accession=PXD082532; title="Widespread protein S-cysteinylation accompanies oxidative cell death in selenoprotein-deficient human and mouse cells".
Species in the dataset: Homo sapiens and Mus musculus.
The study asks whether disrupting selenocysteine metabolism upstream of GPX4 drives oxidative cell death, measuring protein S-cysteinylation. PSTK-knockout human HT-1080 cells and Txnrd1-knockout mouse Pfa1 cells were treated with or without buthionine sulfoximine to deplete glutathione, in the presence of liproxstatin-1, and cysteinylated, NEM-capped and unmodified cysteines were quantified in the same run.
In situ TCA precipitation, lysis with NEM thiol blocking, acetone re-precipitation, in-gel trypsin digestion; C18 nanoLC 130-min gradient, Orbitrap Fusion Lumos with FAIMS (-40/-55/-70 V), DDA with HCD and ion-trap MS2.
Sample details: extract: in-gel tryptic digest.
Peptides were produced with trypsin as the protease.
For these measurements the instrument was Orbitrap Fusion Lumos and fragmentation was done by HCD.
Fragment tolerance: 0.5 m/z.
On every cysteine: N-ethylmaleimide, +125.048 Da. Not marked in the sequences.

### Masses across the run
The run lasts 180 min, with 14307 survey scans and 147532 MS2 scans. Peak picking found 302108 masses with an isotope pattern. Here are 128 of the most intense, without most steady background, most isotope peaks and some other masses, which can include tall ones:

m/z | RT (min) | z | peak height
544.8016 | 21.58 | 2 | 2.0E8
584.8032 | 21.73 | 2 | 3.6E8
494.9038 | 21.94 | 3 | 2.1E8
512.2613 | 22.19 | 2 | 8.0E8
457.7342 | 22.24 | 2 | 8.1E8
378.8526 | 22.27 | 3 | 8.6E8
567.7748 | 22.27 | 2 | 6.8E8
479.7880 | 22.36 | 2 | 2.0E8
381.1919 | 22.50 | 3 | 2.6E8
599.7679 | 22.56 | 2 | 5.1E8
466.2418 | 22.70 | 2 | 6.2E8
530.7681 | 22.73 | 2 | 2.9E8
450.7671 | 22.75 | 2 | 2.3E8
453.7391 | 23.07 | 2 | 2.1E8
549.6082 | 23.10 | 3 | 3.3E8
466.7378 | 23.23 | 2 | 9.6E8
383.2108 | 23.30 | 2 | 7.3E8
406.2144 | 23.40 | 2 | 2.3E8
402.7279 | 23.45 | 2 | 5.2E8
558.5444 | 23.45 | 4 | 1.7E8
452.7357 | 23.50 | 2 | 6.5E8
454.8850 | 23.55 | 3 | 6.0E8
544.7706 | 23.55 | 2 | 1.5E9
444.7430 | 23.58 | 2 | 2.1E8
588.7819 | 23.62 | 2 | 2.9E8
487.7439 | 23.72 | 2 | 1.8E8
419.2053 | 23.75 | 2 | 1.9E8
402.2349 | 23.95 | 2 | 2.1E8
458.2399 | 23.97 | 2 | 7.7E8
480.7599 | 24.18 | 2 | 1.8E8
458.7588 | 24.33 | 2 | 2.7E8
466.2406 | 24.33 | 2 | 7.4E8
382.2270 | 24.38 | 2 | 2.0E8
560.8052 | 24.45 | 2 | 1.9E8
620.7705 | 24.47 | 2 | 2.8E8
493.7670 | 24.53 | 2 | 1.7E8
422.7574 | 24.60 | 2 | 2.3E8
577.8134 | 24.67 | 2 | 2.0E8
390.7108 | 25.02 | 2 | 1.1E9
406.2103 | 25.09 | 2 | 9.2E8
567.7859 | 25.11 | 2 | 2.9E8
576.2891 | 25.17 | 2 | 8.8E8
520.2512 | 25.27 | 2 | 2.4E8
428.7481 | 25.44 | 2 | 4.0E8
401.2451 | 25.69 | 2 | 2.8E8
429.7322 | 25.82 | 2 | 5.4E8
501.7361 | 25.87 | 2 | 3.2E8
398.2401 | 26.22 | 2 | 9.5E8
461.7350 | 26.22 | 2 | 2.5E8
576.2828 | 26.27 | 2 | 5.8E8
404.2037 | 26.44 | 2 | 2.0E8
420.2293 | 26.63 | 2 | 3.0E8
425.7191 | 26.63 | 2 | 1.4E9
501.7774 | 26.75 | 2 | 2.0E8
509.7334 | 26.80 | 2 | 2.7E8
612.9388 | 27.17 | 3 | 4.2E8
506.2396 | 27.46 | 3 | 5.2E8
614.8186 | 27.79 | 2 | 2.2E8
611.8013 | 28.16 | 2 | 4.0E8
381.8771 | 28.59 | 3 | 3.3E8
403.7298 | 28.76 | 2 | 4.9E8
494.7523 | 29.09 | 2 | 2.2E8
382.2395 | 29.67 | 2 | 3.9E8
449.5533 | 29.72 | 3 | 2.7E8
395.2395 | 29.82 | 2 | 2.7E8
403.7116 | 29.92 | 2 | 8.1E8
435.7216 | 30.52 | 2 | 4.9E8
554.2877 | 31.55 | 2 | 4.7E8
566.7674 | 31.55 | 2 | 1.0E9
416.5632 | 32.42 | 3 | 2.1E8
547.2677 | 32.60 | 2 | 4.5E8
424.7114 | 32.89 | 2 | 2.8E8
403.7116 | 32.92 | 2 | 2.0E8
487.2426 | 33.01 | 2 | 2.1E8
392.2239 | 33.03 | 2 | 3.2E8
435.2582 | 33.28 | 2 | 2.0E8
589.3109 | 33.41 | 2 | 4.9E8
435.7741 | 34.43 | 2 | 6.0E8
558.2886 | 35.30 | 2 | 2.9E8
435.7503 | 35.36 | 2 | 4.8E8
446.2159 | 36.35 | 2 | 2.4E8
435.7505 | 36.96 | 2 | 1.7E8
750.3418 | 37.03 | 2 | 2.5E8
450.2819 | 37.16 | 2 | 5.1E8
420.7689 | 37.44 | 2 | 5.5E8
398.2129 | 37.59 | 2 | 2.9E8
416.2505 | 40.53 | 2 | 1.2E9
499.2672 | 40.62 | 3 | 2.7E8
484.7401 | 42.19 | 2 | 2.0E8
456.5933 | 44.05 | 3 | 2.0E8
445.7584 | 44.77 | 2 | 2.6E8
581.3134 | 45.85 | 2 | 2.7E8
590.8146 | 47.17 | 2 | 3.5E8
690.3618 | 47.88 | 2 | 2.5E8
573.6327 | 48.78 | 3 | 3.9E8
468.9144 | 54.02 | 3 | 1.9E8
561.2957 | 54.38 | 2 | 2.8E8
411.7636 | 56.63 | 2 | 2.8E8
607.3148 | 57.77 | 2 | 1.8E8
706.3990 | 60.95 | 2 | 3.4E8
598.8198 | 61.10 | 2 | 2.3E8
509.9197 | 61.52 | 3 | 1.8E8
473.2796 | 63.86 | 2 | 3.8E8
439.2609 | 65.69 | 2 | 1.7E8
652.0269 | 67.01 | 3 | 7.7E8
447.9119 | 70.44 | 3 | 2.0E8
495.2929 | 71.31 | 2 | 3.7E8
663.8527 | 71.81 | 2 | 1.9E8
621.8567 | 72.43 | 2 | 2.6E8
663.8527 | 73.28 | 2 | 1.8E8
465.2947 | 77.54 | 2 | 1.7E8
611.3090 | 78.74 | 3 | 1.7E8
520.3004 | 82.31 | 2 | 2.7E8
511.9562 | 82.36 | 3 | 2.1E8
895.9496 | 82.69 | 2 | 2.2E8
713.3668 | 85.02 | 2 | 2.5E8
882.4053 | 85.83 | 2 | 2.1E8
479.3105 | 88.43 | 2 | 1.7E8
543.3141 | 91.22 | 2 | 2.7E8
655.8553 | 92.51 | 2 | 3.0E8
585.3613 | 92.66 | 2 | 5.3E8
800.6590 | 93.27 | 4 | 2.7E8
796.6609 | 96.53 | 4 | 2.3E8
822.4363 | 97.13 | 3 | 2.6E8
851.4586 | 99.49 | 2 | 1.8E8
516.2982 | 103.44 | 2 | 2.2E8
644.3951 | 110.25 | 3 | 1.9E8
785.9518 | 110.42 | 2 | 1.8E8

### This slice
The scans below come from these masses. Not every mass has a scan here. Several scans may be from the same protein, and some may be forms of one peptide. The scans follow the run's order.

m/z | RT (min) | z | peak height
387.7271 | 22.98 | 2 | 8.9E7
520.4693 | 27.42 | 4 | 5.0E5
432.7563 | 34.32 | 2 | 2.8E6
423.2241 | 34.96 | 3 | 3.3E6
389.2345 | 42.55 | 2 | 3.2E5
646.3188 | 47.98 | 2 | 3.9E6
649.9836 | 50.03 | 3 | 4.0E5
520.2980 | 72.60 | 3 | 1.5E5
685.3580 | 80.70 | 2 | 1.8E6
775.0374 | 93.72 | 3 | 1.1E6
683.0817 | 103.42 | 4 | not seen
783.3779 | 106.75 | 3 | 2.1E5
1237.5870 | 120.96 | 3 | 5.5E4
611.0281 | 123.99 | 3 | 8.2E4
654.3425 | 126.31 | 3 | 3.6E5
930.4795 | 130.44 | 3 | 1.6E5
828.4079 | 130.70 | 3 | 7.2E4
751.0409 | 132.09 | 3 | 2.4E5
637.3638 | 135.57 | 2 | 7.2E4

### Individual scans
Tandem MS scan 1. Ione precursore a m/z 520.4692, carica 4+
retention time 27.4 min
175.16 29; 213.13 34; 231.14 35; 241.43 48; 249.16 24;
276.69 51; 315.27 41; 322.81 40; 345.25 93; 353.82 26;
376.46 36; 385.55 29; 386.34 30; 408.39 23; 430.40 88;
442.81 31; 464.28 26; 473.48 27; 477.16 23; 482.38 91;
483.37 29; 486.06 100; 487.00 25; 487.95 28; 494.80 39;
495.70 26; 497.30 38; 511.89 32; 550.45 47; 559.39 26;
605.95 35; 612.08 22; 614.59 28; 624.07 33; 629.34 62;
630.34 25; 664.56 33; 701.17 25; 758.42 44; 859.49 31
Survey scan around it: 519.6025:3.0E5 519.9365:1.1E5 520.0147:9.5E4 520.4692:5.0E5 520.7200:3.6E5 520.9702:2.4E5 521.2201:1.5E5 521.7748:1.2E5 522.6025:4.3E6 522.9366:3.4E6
What each peak is: y1+ +R 175.16, y3+ +GL 345.25, y4+ +H 482.38, y5+ +F 629.34, y5++ 315.27, y6+ +E 758.42, y7+ +T 859.49, y7++ 430.40, y8++ +E 494.80, y9++ +E 559.39, y10++ +E 624.07, b2+ +ET 231.14, y4-H2O+ 464.28, b2-H2O+ 213.13, y12+++ or b8-NH3++ 473.48, y4+ isotope 483.37, y5+ isotope 630.34
Proposed sequence: ETHM(+15.99)M(+15.99)GNEEETEFHGLR 99%
Source protein: Ribosomal oxygenase 2 (RIOX2, Q8IUF8, Homo sapiens)

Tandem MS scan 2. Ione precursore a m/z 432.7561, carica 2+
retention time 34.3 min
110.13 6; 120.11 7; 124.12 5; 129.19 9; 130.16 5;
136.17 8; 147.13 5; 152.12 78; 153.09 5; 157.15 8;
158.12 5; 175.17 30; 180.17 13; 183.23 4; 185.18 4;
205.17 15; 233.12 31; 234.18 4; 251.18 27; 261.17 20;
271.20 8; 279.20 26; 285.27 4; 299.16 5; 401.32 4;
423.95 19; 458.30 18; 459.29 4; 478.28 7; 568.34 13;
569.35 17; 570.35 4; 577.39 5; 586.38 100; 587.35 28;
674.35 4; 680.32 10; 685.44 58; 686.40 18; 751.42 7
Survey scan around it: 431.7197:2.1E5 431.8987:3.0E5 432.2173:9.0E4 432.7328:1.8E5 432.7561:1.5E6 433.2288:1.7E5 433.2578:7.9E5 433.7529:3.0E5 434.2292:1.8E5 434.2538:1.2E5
What each peak is: y1+ +R 175.17, y3+ +IL 401.32, y4+ +G 458.30, y5+ +Q 586.38, y6+ +V 685.44, b1+ +(+42.01)-H 180.17, b2+ +V 279.20, b4++ +QG 233.12, b5+ +I 577.39, y1-H2O+ 157.15, y2-NH3+ 271.20, y5-H2O+ 568.34, y5-NH3+ 569.35, b2-H2O+ 261.17, a1+ 152.12, a2+ 251.18, parent-H2O++ 423.95, imm(H) 110.13, y4+ isotope 459.29, y5-NH3+ isotope 570.35, y5+ isotope 587.35, y6+ isotope 686.40
Proposed sequence: (+42.01)-HVQGILR 85%
Source protein: Putative small nuclear ribonucleoprotein G-like protein 15 (SNRPGP15, A8MWD9, Homo sapiens) (or a close relative)

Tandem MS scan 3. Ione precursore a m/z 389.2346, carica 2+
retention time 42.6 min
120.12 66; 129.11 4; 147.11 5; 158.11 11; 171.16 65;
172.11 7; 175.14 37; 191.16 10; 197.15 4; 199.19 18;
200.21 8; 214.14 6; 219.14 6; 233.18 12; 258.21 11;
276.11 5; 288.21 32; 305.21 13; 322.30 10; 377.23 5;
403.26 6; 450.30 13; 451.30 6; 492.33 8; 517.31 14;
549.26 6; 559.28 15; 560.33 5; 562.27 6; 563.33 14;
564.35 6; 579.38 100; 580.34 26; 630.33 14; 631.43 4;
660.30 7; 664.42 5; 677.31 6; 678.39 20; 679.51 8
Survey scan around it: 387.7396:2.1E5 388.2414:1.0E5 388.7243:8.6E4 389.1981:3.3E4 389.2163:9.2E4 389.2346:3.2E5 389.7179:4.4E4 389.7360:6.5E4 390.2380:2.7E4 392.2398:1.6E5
What each peak is: y1+ +R 175.14, y2+ +F 322.30, y4+ +GL 492.33, y5+ +S 579.38, y6+ +V 678.39, b2+ +VV 199.19, y1-NH3+ 158.11, y2-NH3+ 305.21, y5-NH3+ 562.27, a2+ 171.16, a3+ 258.21, imm(F) 120.12, y5+ isotope 580.34, y6+ isotope 679.51
Proposed sequence: VVSGLFR 98%
Source protein: Sacsin (SACS, Q9NZJ4, Homo sapiens)

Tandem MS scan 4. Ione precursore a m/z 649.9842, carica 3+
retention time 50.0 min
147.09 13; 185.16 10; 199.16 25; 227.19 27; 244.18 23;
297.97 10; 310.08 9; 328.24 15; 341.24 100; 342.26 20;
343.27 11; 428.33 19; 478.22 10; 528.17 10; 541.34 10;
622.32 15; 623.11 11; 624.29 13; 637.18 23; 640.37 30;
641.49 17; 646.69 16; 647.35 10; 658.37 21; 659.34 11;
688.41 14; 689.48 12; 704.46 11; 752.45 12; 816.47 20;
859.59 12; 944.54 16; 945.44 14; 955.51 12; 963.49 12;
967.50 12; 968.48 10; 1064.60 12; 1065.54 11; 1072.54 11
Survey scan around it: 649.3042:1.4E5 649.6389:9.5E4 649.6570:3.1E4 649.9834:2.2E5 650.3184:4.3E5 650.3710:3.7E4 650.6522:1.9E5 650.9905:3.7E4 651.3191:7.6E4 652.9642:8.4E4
What each peak is: y1+ +K 147.09, y2+ +P 244.18, y3+ +P 341.24, y4+ +S 428.33, y5+ +L 541.34, y6+ +M(+15.99) 688.41, y7+ +Q 816.47, y8+ +F 963.49, y9+ +T 1064.60, b6+ 658.37, b12++ 704.46, y2-NH3+ 227.19, b6-H2O+ 640.37, b9-H2O+ 967.50, b6+ isotope 659.34
Proposed sequence: EKDSPTPETFQM(+15.99)LSPPK 99%
Source protein: Isoform 2 of Procollagen-lysine,2-oxoglutarate 5-dioxygenase 2 (PLOD2, O00469-2, Homo sapiens) (or a close relative)

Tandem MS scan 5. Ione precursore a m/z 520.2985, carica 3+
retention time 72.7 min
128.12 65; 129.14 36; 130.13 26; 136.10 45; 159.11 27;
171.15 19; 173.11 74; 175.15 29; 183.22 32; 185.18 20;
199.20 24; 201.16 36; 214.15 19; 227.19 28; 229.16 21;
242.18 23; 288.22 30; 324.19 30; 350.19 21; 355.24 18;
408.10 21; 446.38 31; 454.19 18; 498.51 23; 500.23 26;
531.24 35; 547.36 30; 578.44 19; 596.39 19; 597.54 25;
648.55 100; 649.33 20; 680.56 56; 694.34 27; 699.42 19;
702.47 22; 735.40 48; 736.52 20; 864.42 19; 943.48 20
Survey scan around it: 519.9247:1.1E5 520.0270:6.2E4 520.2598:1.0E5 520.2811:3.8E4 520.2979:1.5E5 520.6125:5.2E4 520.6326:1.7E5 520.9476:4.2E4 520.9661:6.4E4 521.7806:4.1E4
What each peak is: y1+ +R 175.15, y4+ +VAT 446.38, y5+ +T 547.36, y6+ +T 648.55, y7+ +S 735.40, y8+ +E 864.42, b2+ +QL 242.18, b3+ +L 355.24, b5+ +LQ 596.39, b5-H2O+ 578.44, a2+ 214.15, y7+ isotope 736.52
Proposed sequence: QLLLQVESTTVATR 99%
Source protein: Ribosomal oxygenase 2 (RIOX2, Q8IUF8, Homo sapiens)

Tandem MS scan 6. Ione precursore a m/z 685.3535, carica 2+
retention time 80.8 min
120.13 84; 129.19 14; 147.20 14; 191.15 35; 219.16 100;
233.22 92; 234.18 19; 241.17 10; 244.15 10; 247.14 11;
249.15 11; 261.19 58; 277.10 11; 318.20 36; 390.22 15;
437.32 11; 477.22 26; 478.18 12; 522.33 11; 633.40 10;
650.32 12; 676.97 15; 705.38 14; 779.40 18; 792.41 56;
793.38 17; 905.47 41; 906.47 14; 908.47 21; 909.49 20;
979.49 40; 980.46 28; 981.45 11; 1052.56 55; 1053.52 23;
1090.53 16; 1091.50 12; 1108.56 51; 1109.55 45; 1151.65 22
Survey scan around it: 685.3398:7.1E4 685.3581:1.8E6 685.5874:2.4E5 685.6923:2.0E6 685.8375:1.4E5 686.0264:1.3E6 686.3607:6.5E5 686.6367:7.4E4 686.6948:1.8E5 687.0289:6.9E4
What each peak is: y1+ +K 147.20, y2+ +N 261.19, y3+ +E 390.22, y4+ +S 477.22, y6+ +EV 705.38, y7+ +S 792.41, y8+ +L 905.47, y9+ +F 1052.56, y10+ +V 1151.65, b2+ +FA 219.16, b3+ +V 318.20, y1-H2O+ 129.19, y2-NH3+ 244.15, a2+ 191.15, a4+ 437.32, y7+ isotope 793.38, y8+ isotope 906.47, y9+ isotope 1053.52
Proposed sequence: FAVFLSEVSENK 99%
Source protein: Volume-regulated anion channel subunit LRRC8A (LRRC8A, Q8IWT6, Homo sapiens) (or a close relative)

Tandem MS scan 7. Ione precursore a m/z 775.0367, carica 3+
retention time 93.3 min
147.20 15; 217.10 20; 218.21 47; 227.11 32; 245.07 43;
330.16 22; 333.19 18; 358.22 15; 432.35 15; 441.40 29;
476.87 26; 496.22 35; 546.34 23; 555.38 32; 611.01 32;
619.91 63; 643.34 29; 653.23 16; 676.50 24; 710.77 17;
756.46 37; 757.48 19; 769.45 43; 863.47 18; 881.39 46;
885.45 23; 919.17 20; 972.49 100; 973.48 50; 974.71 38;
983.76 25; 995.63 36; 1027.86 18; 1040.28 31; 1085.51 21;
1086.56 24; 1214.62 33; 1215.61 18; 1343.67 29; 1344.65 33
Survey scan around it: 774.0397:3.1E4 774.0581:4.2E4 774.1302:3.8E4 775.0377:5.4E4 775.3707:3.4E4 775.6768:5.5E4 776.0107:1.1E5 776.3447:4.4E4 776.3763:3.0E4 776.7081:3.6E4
What each peak is: y1+ +K 147.20, y2+ +A 218.21, y3+ +D 333.19, y4+ +Y 496.22, y5+ +F 643.34, y6+ +L 756.46, y7+ +E 885.45, y8+ +S 972.49, y9+ +I 1085.51, y10+ +E 1214.62, y11+ +E 1343.67, y15++ 919.17, y16++ +E 983.76, y17++ +I 1040.28, b2+ +(+42.01)-DS 245.07, b3+ +I 358.22, b7+ 881.39, b7++ 441.40, b9++ +VE 555.38, b10++ +E 619.91, b11++ +I 676.50, b2-H2O+ 227.11, b7-H2O+ 863.47, b7-H2O++ 432.35, b9-H2O++ 546.34, b10-H2O++ 611.01, b12-H2O++ 710.77, a2+ 217.10, a3+ 330.16, y6+ isotope 757.48, y8+ isotope 973.48, y10+ isotope 1215.61
Proposed sequence: (+42.01)-DSIEKEHVEEISELFYDAK 70%
Source protein: RuvB-like 1 (RUVBL1, Q9Y265, Homo sapiens), if the peptide is right

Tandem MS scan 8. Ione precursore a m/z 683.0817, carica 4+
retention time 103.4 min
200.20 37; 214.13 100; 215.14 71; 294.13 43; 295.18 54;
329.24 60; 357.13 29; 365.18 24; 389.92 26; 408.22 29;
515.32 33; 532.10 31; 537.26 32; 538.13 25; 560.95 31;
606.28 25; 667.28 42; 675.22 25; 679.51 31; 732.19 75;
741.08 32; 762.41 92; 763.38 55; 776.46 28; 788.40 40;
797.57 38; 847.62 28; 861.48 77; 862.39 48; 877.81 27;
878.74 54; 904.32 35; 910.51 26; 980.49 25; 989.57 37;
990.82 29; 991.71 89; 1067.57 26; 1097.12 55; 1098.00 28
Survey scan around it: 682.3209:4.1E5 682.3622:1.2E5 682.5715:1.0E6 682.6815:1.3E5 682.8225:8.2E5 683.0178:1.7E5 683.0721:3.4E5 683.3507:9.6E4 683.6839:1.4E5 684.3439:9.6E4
What each peak is: y2+ +FK 294.13, y3+ +A 365.18, y6+ +SYF 762.41, y7+ +V 861.48, y8+ +Q 989.57, y14++ 877.81, y16++ +PE 990.82, y18++ +PD 1097.12, b2+ +FM(+15.99) 295.18, b3+ +L 408.22, b4+ +E 537.26, b12++ 741.08, b13++ +I 797.57, b13+++ 532.10, a5+ 606.28, y5+ or b11-NH3++ 675.22, y6+ isotope 763.38, y7+ isotope 862.39
Proposed sequence: FM(+15.99)LEPDPEHRPDIFQVSYFAFK 99%
Source protein: BMP-2-inducible protein kinase (BMP2K, Q9NSY1, Homo sapiens)

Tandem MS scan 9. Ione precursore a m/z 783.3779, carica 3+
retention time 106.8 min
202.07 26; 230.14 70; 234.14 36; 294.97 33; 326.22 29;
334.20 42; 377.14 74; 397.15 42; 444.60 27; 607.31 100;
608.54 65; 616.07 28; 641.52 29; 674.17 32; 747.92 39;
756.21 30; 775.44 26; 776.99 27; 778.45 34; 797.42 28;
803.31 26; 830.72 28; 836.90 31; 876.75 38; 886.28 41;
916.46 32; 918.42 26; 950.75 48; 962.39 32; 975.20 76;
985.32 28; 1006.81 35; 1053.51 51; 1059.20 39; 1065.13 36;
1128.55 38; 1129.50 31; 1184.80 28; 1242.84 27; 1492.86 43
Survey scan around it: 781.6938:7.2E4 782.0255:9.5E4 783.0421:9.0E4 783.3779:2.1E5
What each peak is: y2+ +SK 234.14, y3+ +Y 397.15, y5+ +PL 607.31, y9+ 1128.55, y13++ 803.31, y14++ +M(+15.99) 876.75, y16++ +AF 985.32, y17++ +F 1059.20, b2+ +ND 230.14, b3+ +F 377.14, a2+ 202.07, parent-H2O+++ 776.99, y9+ isotope 1129.50
Proposed sequence: NDFAFM(+15.99)LHLIDQYDPLYSK at M+2 90%
Source protein: Volume-regulated anion channel subunit LRRC8A (LRRC8A, Q8IWT6, Homo sapiens)

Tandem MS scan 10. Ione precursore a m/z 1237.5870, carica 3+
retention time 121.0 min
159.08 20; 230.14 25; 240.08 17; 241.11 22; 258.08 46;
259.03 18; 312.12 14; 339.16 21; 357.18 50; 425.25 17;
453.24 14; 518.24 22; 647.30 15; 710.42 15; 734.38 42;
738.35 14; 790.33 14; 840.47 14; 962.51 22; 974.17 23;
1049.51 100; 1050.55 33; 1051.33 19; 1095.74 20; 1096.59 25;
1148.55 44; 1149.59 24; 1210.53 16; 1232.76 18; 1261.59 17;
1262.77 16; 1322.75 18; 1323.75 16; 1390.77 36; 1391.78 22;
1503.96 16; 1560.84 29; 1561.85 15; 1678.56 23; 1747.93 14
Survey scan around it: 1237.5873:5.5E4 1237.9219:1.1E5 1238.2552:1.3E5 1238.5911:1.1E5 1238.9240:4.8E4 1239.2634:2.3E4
What each peak is: y4+ 518.24, y5+ +E 647.30, y6+ +S 734.38, y8+ +EV 962.51, y9+ +S 1049.51, y10+ +V 1148.55, y11+ +L 1261.59, y12+ +E 1390.77, y13+ +I 1503.96, y14+ +G 1560.84, b2+ +QE 258.08, b3+ +V 357.18, b2-H2O+ 240.08, b2-NH3+ 241.11, b3-H2O+ 339.16, b4-NH3+ 453.24, b6-NH3+ 710.42, b10-NH3+ 1210.53, b16-H2O++ 974.17, b18-H2O++ 1095.74, a2+ 230.14, b22-H2O++ or b11-H2O+ 1322.75, imm(W) 159.08, y9+ isotope 1050.55, y10+ isotope 1149.59, y11+ isotope 1262.77, y12+ isotope 1391.78, y14+ isotope 1561.85
Proposed sequence: QEVIQEEEEIIHEDNEWGIELVSEVSEEELK 90%
Source protein: Ubiquitin-like modifier-activating enzyme 5 (UBA5, Q9GZZ9, Homo sapiens)

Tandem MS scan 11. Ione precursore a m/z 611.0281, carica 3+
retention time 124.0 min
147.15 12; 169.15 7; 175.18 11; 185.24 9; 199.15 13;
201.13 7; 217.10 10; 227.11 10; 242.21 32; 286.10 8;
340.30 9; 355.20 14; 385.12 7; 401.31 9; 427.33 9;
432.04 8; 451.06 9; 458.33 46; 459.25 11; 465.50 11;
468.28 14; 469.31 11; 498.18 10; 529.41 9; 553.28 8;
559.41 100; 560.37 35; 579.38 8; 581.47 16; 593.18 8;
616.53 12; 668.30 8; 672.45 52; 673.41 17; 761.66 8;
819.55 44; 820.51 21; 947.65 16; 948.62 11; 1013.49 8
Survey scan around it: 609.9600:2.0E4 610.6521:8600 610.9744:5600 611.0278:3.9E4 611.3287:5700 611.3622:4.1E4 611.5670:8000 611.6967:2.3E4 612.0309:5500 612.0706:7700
What each peak is: y1+ +R 175.18, y3+ +LI 401.31, y3++ 201.13, y4+ +G 458.33, y5+ +T 559.41, y6+ +I 672.45, y7+ +F 819.55, y8+ +Q 947.65, b2+ +LQ 242.21, b3+ +L 355.20, b4+ +L 468.28, b5+ +L 581.47, y8-H2O++ 465.50, y4+ isotope 459.25, y5+ isotope 560.37, y6+ isotope 673.41, y7+ isotope 820.51, y8+ isotope 948.62
Proposed sequence: LQLLLSSEQFITGLIR 99%
Source protein: Sacsin (SACS, Q9NZJ4, Homo sapiens)

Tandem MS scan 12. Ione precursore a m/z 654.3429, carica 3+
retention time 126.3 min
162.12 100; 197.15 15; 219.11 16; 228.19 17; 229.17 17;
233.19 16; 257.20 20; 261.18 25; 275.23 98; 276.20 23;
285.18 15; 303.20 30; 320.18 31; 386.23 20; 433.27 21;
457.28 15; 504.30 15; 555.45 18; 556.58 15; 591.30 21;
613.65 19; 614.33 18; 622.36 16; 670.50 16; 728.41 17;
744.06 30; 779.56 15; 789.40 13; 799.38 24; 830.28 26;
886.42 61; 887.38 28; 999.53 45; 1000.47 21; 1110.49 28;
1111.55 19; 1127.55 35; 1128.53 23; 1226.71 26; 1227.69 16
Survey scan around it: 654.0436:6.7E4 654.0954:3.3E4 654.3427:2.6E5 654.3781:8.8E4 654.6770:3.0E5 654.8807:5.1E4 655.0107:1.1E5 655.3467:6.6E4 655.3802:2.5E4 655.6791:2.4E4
What each peak is: y2+ +NK 261.18, y4+ +DQ 504.30, y5+ +S 591.30, y6+ +H 728.41, y7+ +A 799.38, y8+ +S 886.42, y9+ +I 999.53, y10+ +Q 1127.55, y11+ +V 1226.71, y11++ 613.65, y12++ +L 670.50, y13++ +F 744.06, y14++ +A 779.56, y15++ +T 830.28, b2+ +(+42.01)-FL 303.20, b5+ +TAF 622.36, y10-NH3+ 1110.49, y10-H2O++ 555.45, b2-H2O+ 285.18, b3-H2O+ 386.23, b4-H2O+ 457.28, a1+ 162.12, a2+ 275.23, y8+ isotope 887.38, y9+ isotope 1000.47, y10-NH3+ isotope 1111.55, y10+ isotope 1128.53, y11+ isotope 1227.69
Proposed sequence: (+42.01)-FLTAFLVQISAHSDQNK 75%
Source protein: Rho GTPase-activating protein 1 (ARHGAP1, Q07960, Homo sapiens), if the peptide is right

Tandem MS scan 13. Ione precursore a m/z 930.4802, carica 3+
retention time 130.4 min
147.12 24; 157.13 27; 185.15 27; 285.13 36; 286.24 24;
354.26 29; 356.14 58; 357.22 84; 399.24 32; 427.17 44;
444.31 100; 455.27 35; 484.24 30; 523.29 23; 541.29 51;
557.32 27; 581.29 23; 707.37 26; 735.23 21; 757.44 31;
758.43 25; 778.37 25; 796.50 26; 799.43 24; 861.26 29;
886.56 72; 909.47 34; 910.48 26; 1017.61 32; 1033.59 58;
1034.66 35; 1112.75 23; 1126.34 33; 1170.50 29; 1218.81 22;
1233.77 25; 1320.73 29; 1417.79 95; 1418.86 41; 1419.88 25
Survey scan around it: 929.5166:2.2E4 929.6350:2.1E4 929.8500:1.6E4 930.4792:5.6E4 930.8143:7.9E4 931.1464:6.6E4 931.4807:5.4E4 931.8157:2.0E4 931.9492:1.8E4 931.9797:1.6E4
What each peak is: y1+ +K 147.12, y3+ +PI 357.22, y4+ +S 444.31, y5+ +I 557.32, y7+ +SL 757.44, y8+ +E 886.56, y9+ +F 1033.59, y11+ +SL 1233.77, y12+ +S 1320.73, y13+ +P 1417.79, b2+ +(+42.01)-LE 285.13, b3+ +A 356.14, b4+ +A 427.17, b5+ +G 484.24, b6+ +G 541.29, b9+ +PSA 796.50, b10+ +L 909.47, b10++ 455.27, b12+ +NF 1170.50, b15++ +DSP 735.23, b6-H2O+ 523.29, b8-H2O+ 707.37, b9-H2O+ 778.37, y9+ isotope 1034.66, y13+ isotope 1418.86
Proposed sequence: (+42.01)-LEAAGGPSALNFDSPSSLFESLISPIK 90%
Source protein: Ribosomal oxygenase 2 (RIOX2, Q8IUF8, Homo sapiens)

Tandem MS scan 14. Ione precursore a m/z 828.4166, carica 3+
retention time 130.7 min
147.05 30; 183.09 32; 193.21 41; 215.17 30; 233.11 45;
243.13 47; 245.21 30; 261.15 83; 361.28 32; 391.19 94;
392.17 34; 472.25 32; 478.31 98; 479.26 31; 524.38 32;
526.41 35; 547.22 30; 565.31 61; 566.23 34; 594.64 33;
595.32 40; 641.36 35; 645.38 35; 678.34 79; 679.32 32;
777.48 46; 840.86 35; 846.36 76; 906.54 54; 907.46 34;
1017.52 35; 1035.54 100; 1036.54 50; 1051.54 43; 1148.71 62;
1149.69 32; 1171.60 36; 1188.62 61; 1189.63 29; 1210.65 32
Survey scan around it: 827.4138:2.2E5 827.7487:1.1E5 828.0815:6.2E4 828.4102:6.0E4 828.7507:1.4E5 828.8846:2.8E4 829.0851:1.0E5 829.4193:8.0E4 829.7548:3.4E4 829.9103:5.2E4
What each peak is: y1+ +K 147.05, y3+ +PF 391.19, y4+ +S 478.31, y5+ +S 565.31, y6+ +L 678.34, y7+ +V 777.48, y8+ +E 906.54, y9+ +E 1035.54, y10+ +L 1148.71, b2+ +LF 261.15, b7+ 846.36, b10+ +VNE 1188.62, b10++ 594.64, y5-H2O+ 547.22, b2-H2O+ 243.13, a2+ 233.11, y3+ isotope 392.17, y4+ isotope 479.26, y6+ isotope 679.32, y8+ isotope 907.46, y9+ isotope 1036.54, y10+ isotope 1149.69, b10+ isotope 1189.63
Proposed sequence: LFVNEENVNEFLEEVLSSPFK 99%
Source protein: Protein kintoun (DNAAF2, Q9NVR5, Homo sapiens)

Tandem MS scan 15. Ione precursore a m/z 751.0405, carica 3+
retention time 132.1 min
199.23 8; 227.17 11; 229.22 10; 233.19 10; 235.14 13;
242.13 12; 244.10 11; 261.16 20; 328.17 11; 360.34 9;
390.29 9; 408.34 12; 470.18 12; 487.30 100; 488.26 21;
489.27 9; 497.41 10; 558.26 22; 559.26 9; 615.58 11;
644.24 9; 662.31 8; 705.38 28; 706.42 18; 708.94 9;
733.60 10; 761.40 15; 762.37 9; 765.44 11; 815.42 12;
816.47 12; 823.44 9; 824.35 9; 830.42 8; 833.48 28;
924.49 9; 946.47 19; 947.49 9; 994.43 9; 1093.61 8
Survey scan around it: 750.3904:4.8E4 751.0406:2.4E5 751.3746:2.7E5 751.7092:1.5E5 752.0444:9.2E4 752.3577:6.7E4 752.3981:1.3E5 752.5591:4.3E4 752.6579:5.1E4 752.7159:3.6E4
What each peak is: y2+ +NK 261.16, y3+ +E 390.29, y4+ +P 487.30, y5+ +A 558.26, y6+ +F 705.38, y7+ +Q 833.48, y8+ +L 946.47, y9+ +F 1093.61, b2+ +FS 235.14, b6+ 662.31, b7+ +V 761.40, b8+ +Y 924.49, y7-H2O+ 815.42, b9-H2O++ 497.41, y2-NH3+ or y4++ 244.10, b6-H2O+ or b11-H2O++ 644.24, y4+ isotope 488.26, y5+ isotope 559.26, b7+ isotope 762.37, y8+ isotope 947.49
Proposed sequence: FSAQDLVYSFFLQFAPENK 99%
Source protein: Protein kintoun (DNAAF2, Q9NVR5, Homo sapiens)

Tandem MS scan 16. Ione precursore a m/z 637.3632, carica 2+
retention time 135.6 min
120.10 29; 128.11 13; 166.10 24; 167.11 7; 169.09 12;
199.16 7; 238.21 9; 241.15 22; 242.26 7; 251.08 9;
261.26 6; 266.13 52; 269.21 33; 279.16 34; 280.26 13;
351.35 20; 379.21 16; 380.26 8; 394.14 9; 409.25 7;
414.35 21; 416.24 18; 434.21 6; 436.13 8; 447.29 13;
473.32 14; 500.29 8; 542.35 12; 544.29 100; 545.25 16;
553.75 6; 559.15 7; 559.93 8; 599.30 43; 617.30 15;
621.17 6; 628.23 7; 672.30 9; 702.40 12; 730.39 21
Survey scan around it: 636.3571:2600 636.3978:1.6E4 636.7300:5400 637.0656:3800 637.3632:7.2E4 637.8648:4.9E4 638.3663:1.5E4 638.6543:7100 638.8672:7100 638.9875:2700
What each peak is: y1+ +F 166.10, y2+ +L 279.16, y4+ +PA 447.29, y5+ +P 544.29, b2+ +(+42.01)-LL 269.21, b3+ +F 416.24, b4+ +G 473.32, b6+ +SG 617.30, b7+ +L 730.39, y2-H2O+ 261.26, b2-H2O+ 251.08, b5-H2O+ 542.35, b6-H2O+ 599.30, a1+ 128.11, a2+ 241.15, a7+ 702.40, imm(F) 120.10, y5+ isotope 545.25
Proposed sequence: (+42.01)-LLFGSGLPPALF 85%
Source protein: Proteasome assembly chaperone 2 (PSMG2, Q969U7, Homo sapiens)

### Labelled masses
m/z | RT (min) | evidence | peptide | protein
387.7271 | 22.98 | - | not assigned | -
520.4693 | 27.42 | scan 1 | ETHM(+15.99)M(+15.99)GNEEETEFHGLR | RIOX2
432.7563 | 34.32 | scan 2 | (+42.01)-HVQGILR | SNRPGP15 (or a close relative)
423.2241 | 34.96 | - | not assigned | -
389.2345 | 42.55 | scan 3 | VVSGLFR | SACS
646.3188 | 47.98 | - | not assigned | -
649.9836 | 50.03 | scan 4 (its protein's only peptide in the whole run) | EKDSPTPETFQM(+15.99)LSPPK | PLOD2 (or a close relative) (rests on one peptide)
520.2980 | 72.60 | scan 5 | QLLLQVESTTVATR | RIOX2
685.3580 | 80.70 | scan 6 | FAVFLSEVSENK | LRRC8A (or a close relative)
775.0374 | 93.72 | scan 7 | (+42.01)-DSIEKEHVEEISELFYDAK (uncertain) | RUVBL1, if the peptide is right
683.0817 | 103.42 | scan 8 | FM(+15.99)LEPDPEHRPDIFQVSYFAFK | BMP2K
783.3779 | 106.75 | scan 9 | NDFAFM(+15.99)LHLIDQYDPLYSK at M+2 | LRRC8A
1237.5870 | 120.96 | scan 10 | QEVIQEEEEIIHEDNEWGIELVSEVSEEELK | UBA5
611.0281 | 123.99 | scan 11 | LQLLLSSEQFITGLIR | SACS
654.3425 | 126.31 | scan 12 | (+42.01)-FLTAFLVQISAHSDQNK (uncertain) | ARHGAP1, if the peptide is right
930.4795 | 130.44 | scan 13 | (+42.01)-LEAAGGPSALNFDSPSSLFESLISPIK | RIOX2
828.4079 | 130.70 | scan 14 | LFVNEENVNEFLEEVLSSPFK | DNAAF2
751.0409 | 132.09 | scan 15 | FSAQDLVYSFFLQFAPENK | DNAAF2
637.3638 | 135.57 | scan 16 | (+42.01)-LLFGSGLPPALF | PSMG2

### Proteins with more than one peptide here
- Scans 1, 5 and 13: 3 peptides of Ribosomal oxygenase 2 (RIOX2, Q8IUF8, Homo sapiens). These scans cover residues 24-50, 293-306 and 402-418 of its 465 residues.
- Scans 3 and 11: 2 peptides of Sacsin (SACS, Q9NZJ4, Homo sapiens). These scans cover residues 3880-3886 and 4002-4017 of its 4579 residues.
- Scans 6 and 9: 2 peptides of Volume-regulated anion channel subunit LRRC8A (LRRC8A, Q8IWT6, Homo sapiens). These scans cover residues 370-388 and 390-401 of its 810 residues. 1 of the peptides could also come from a close relative.
- Scans 14 and 15: 2 peptides of Protein kintoun (DNAAF2, Q9NVR5, Homo sapiens). These scans cover residues 561-579 and 624-644 of its 837 residues.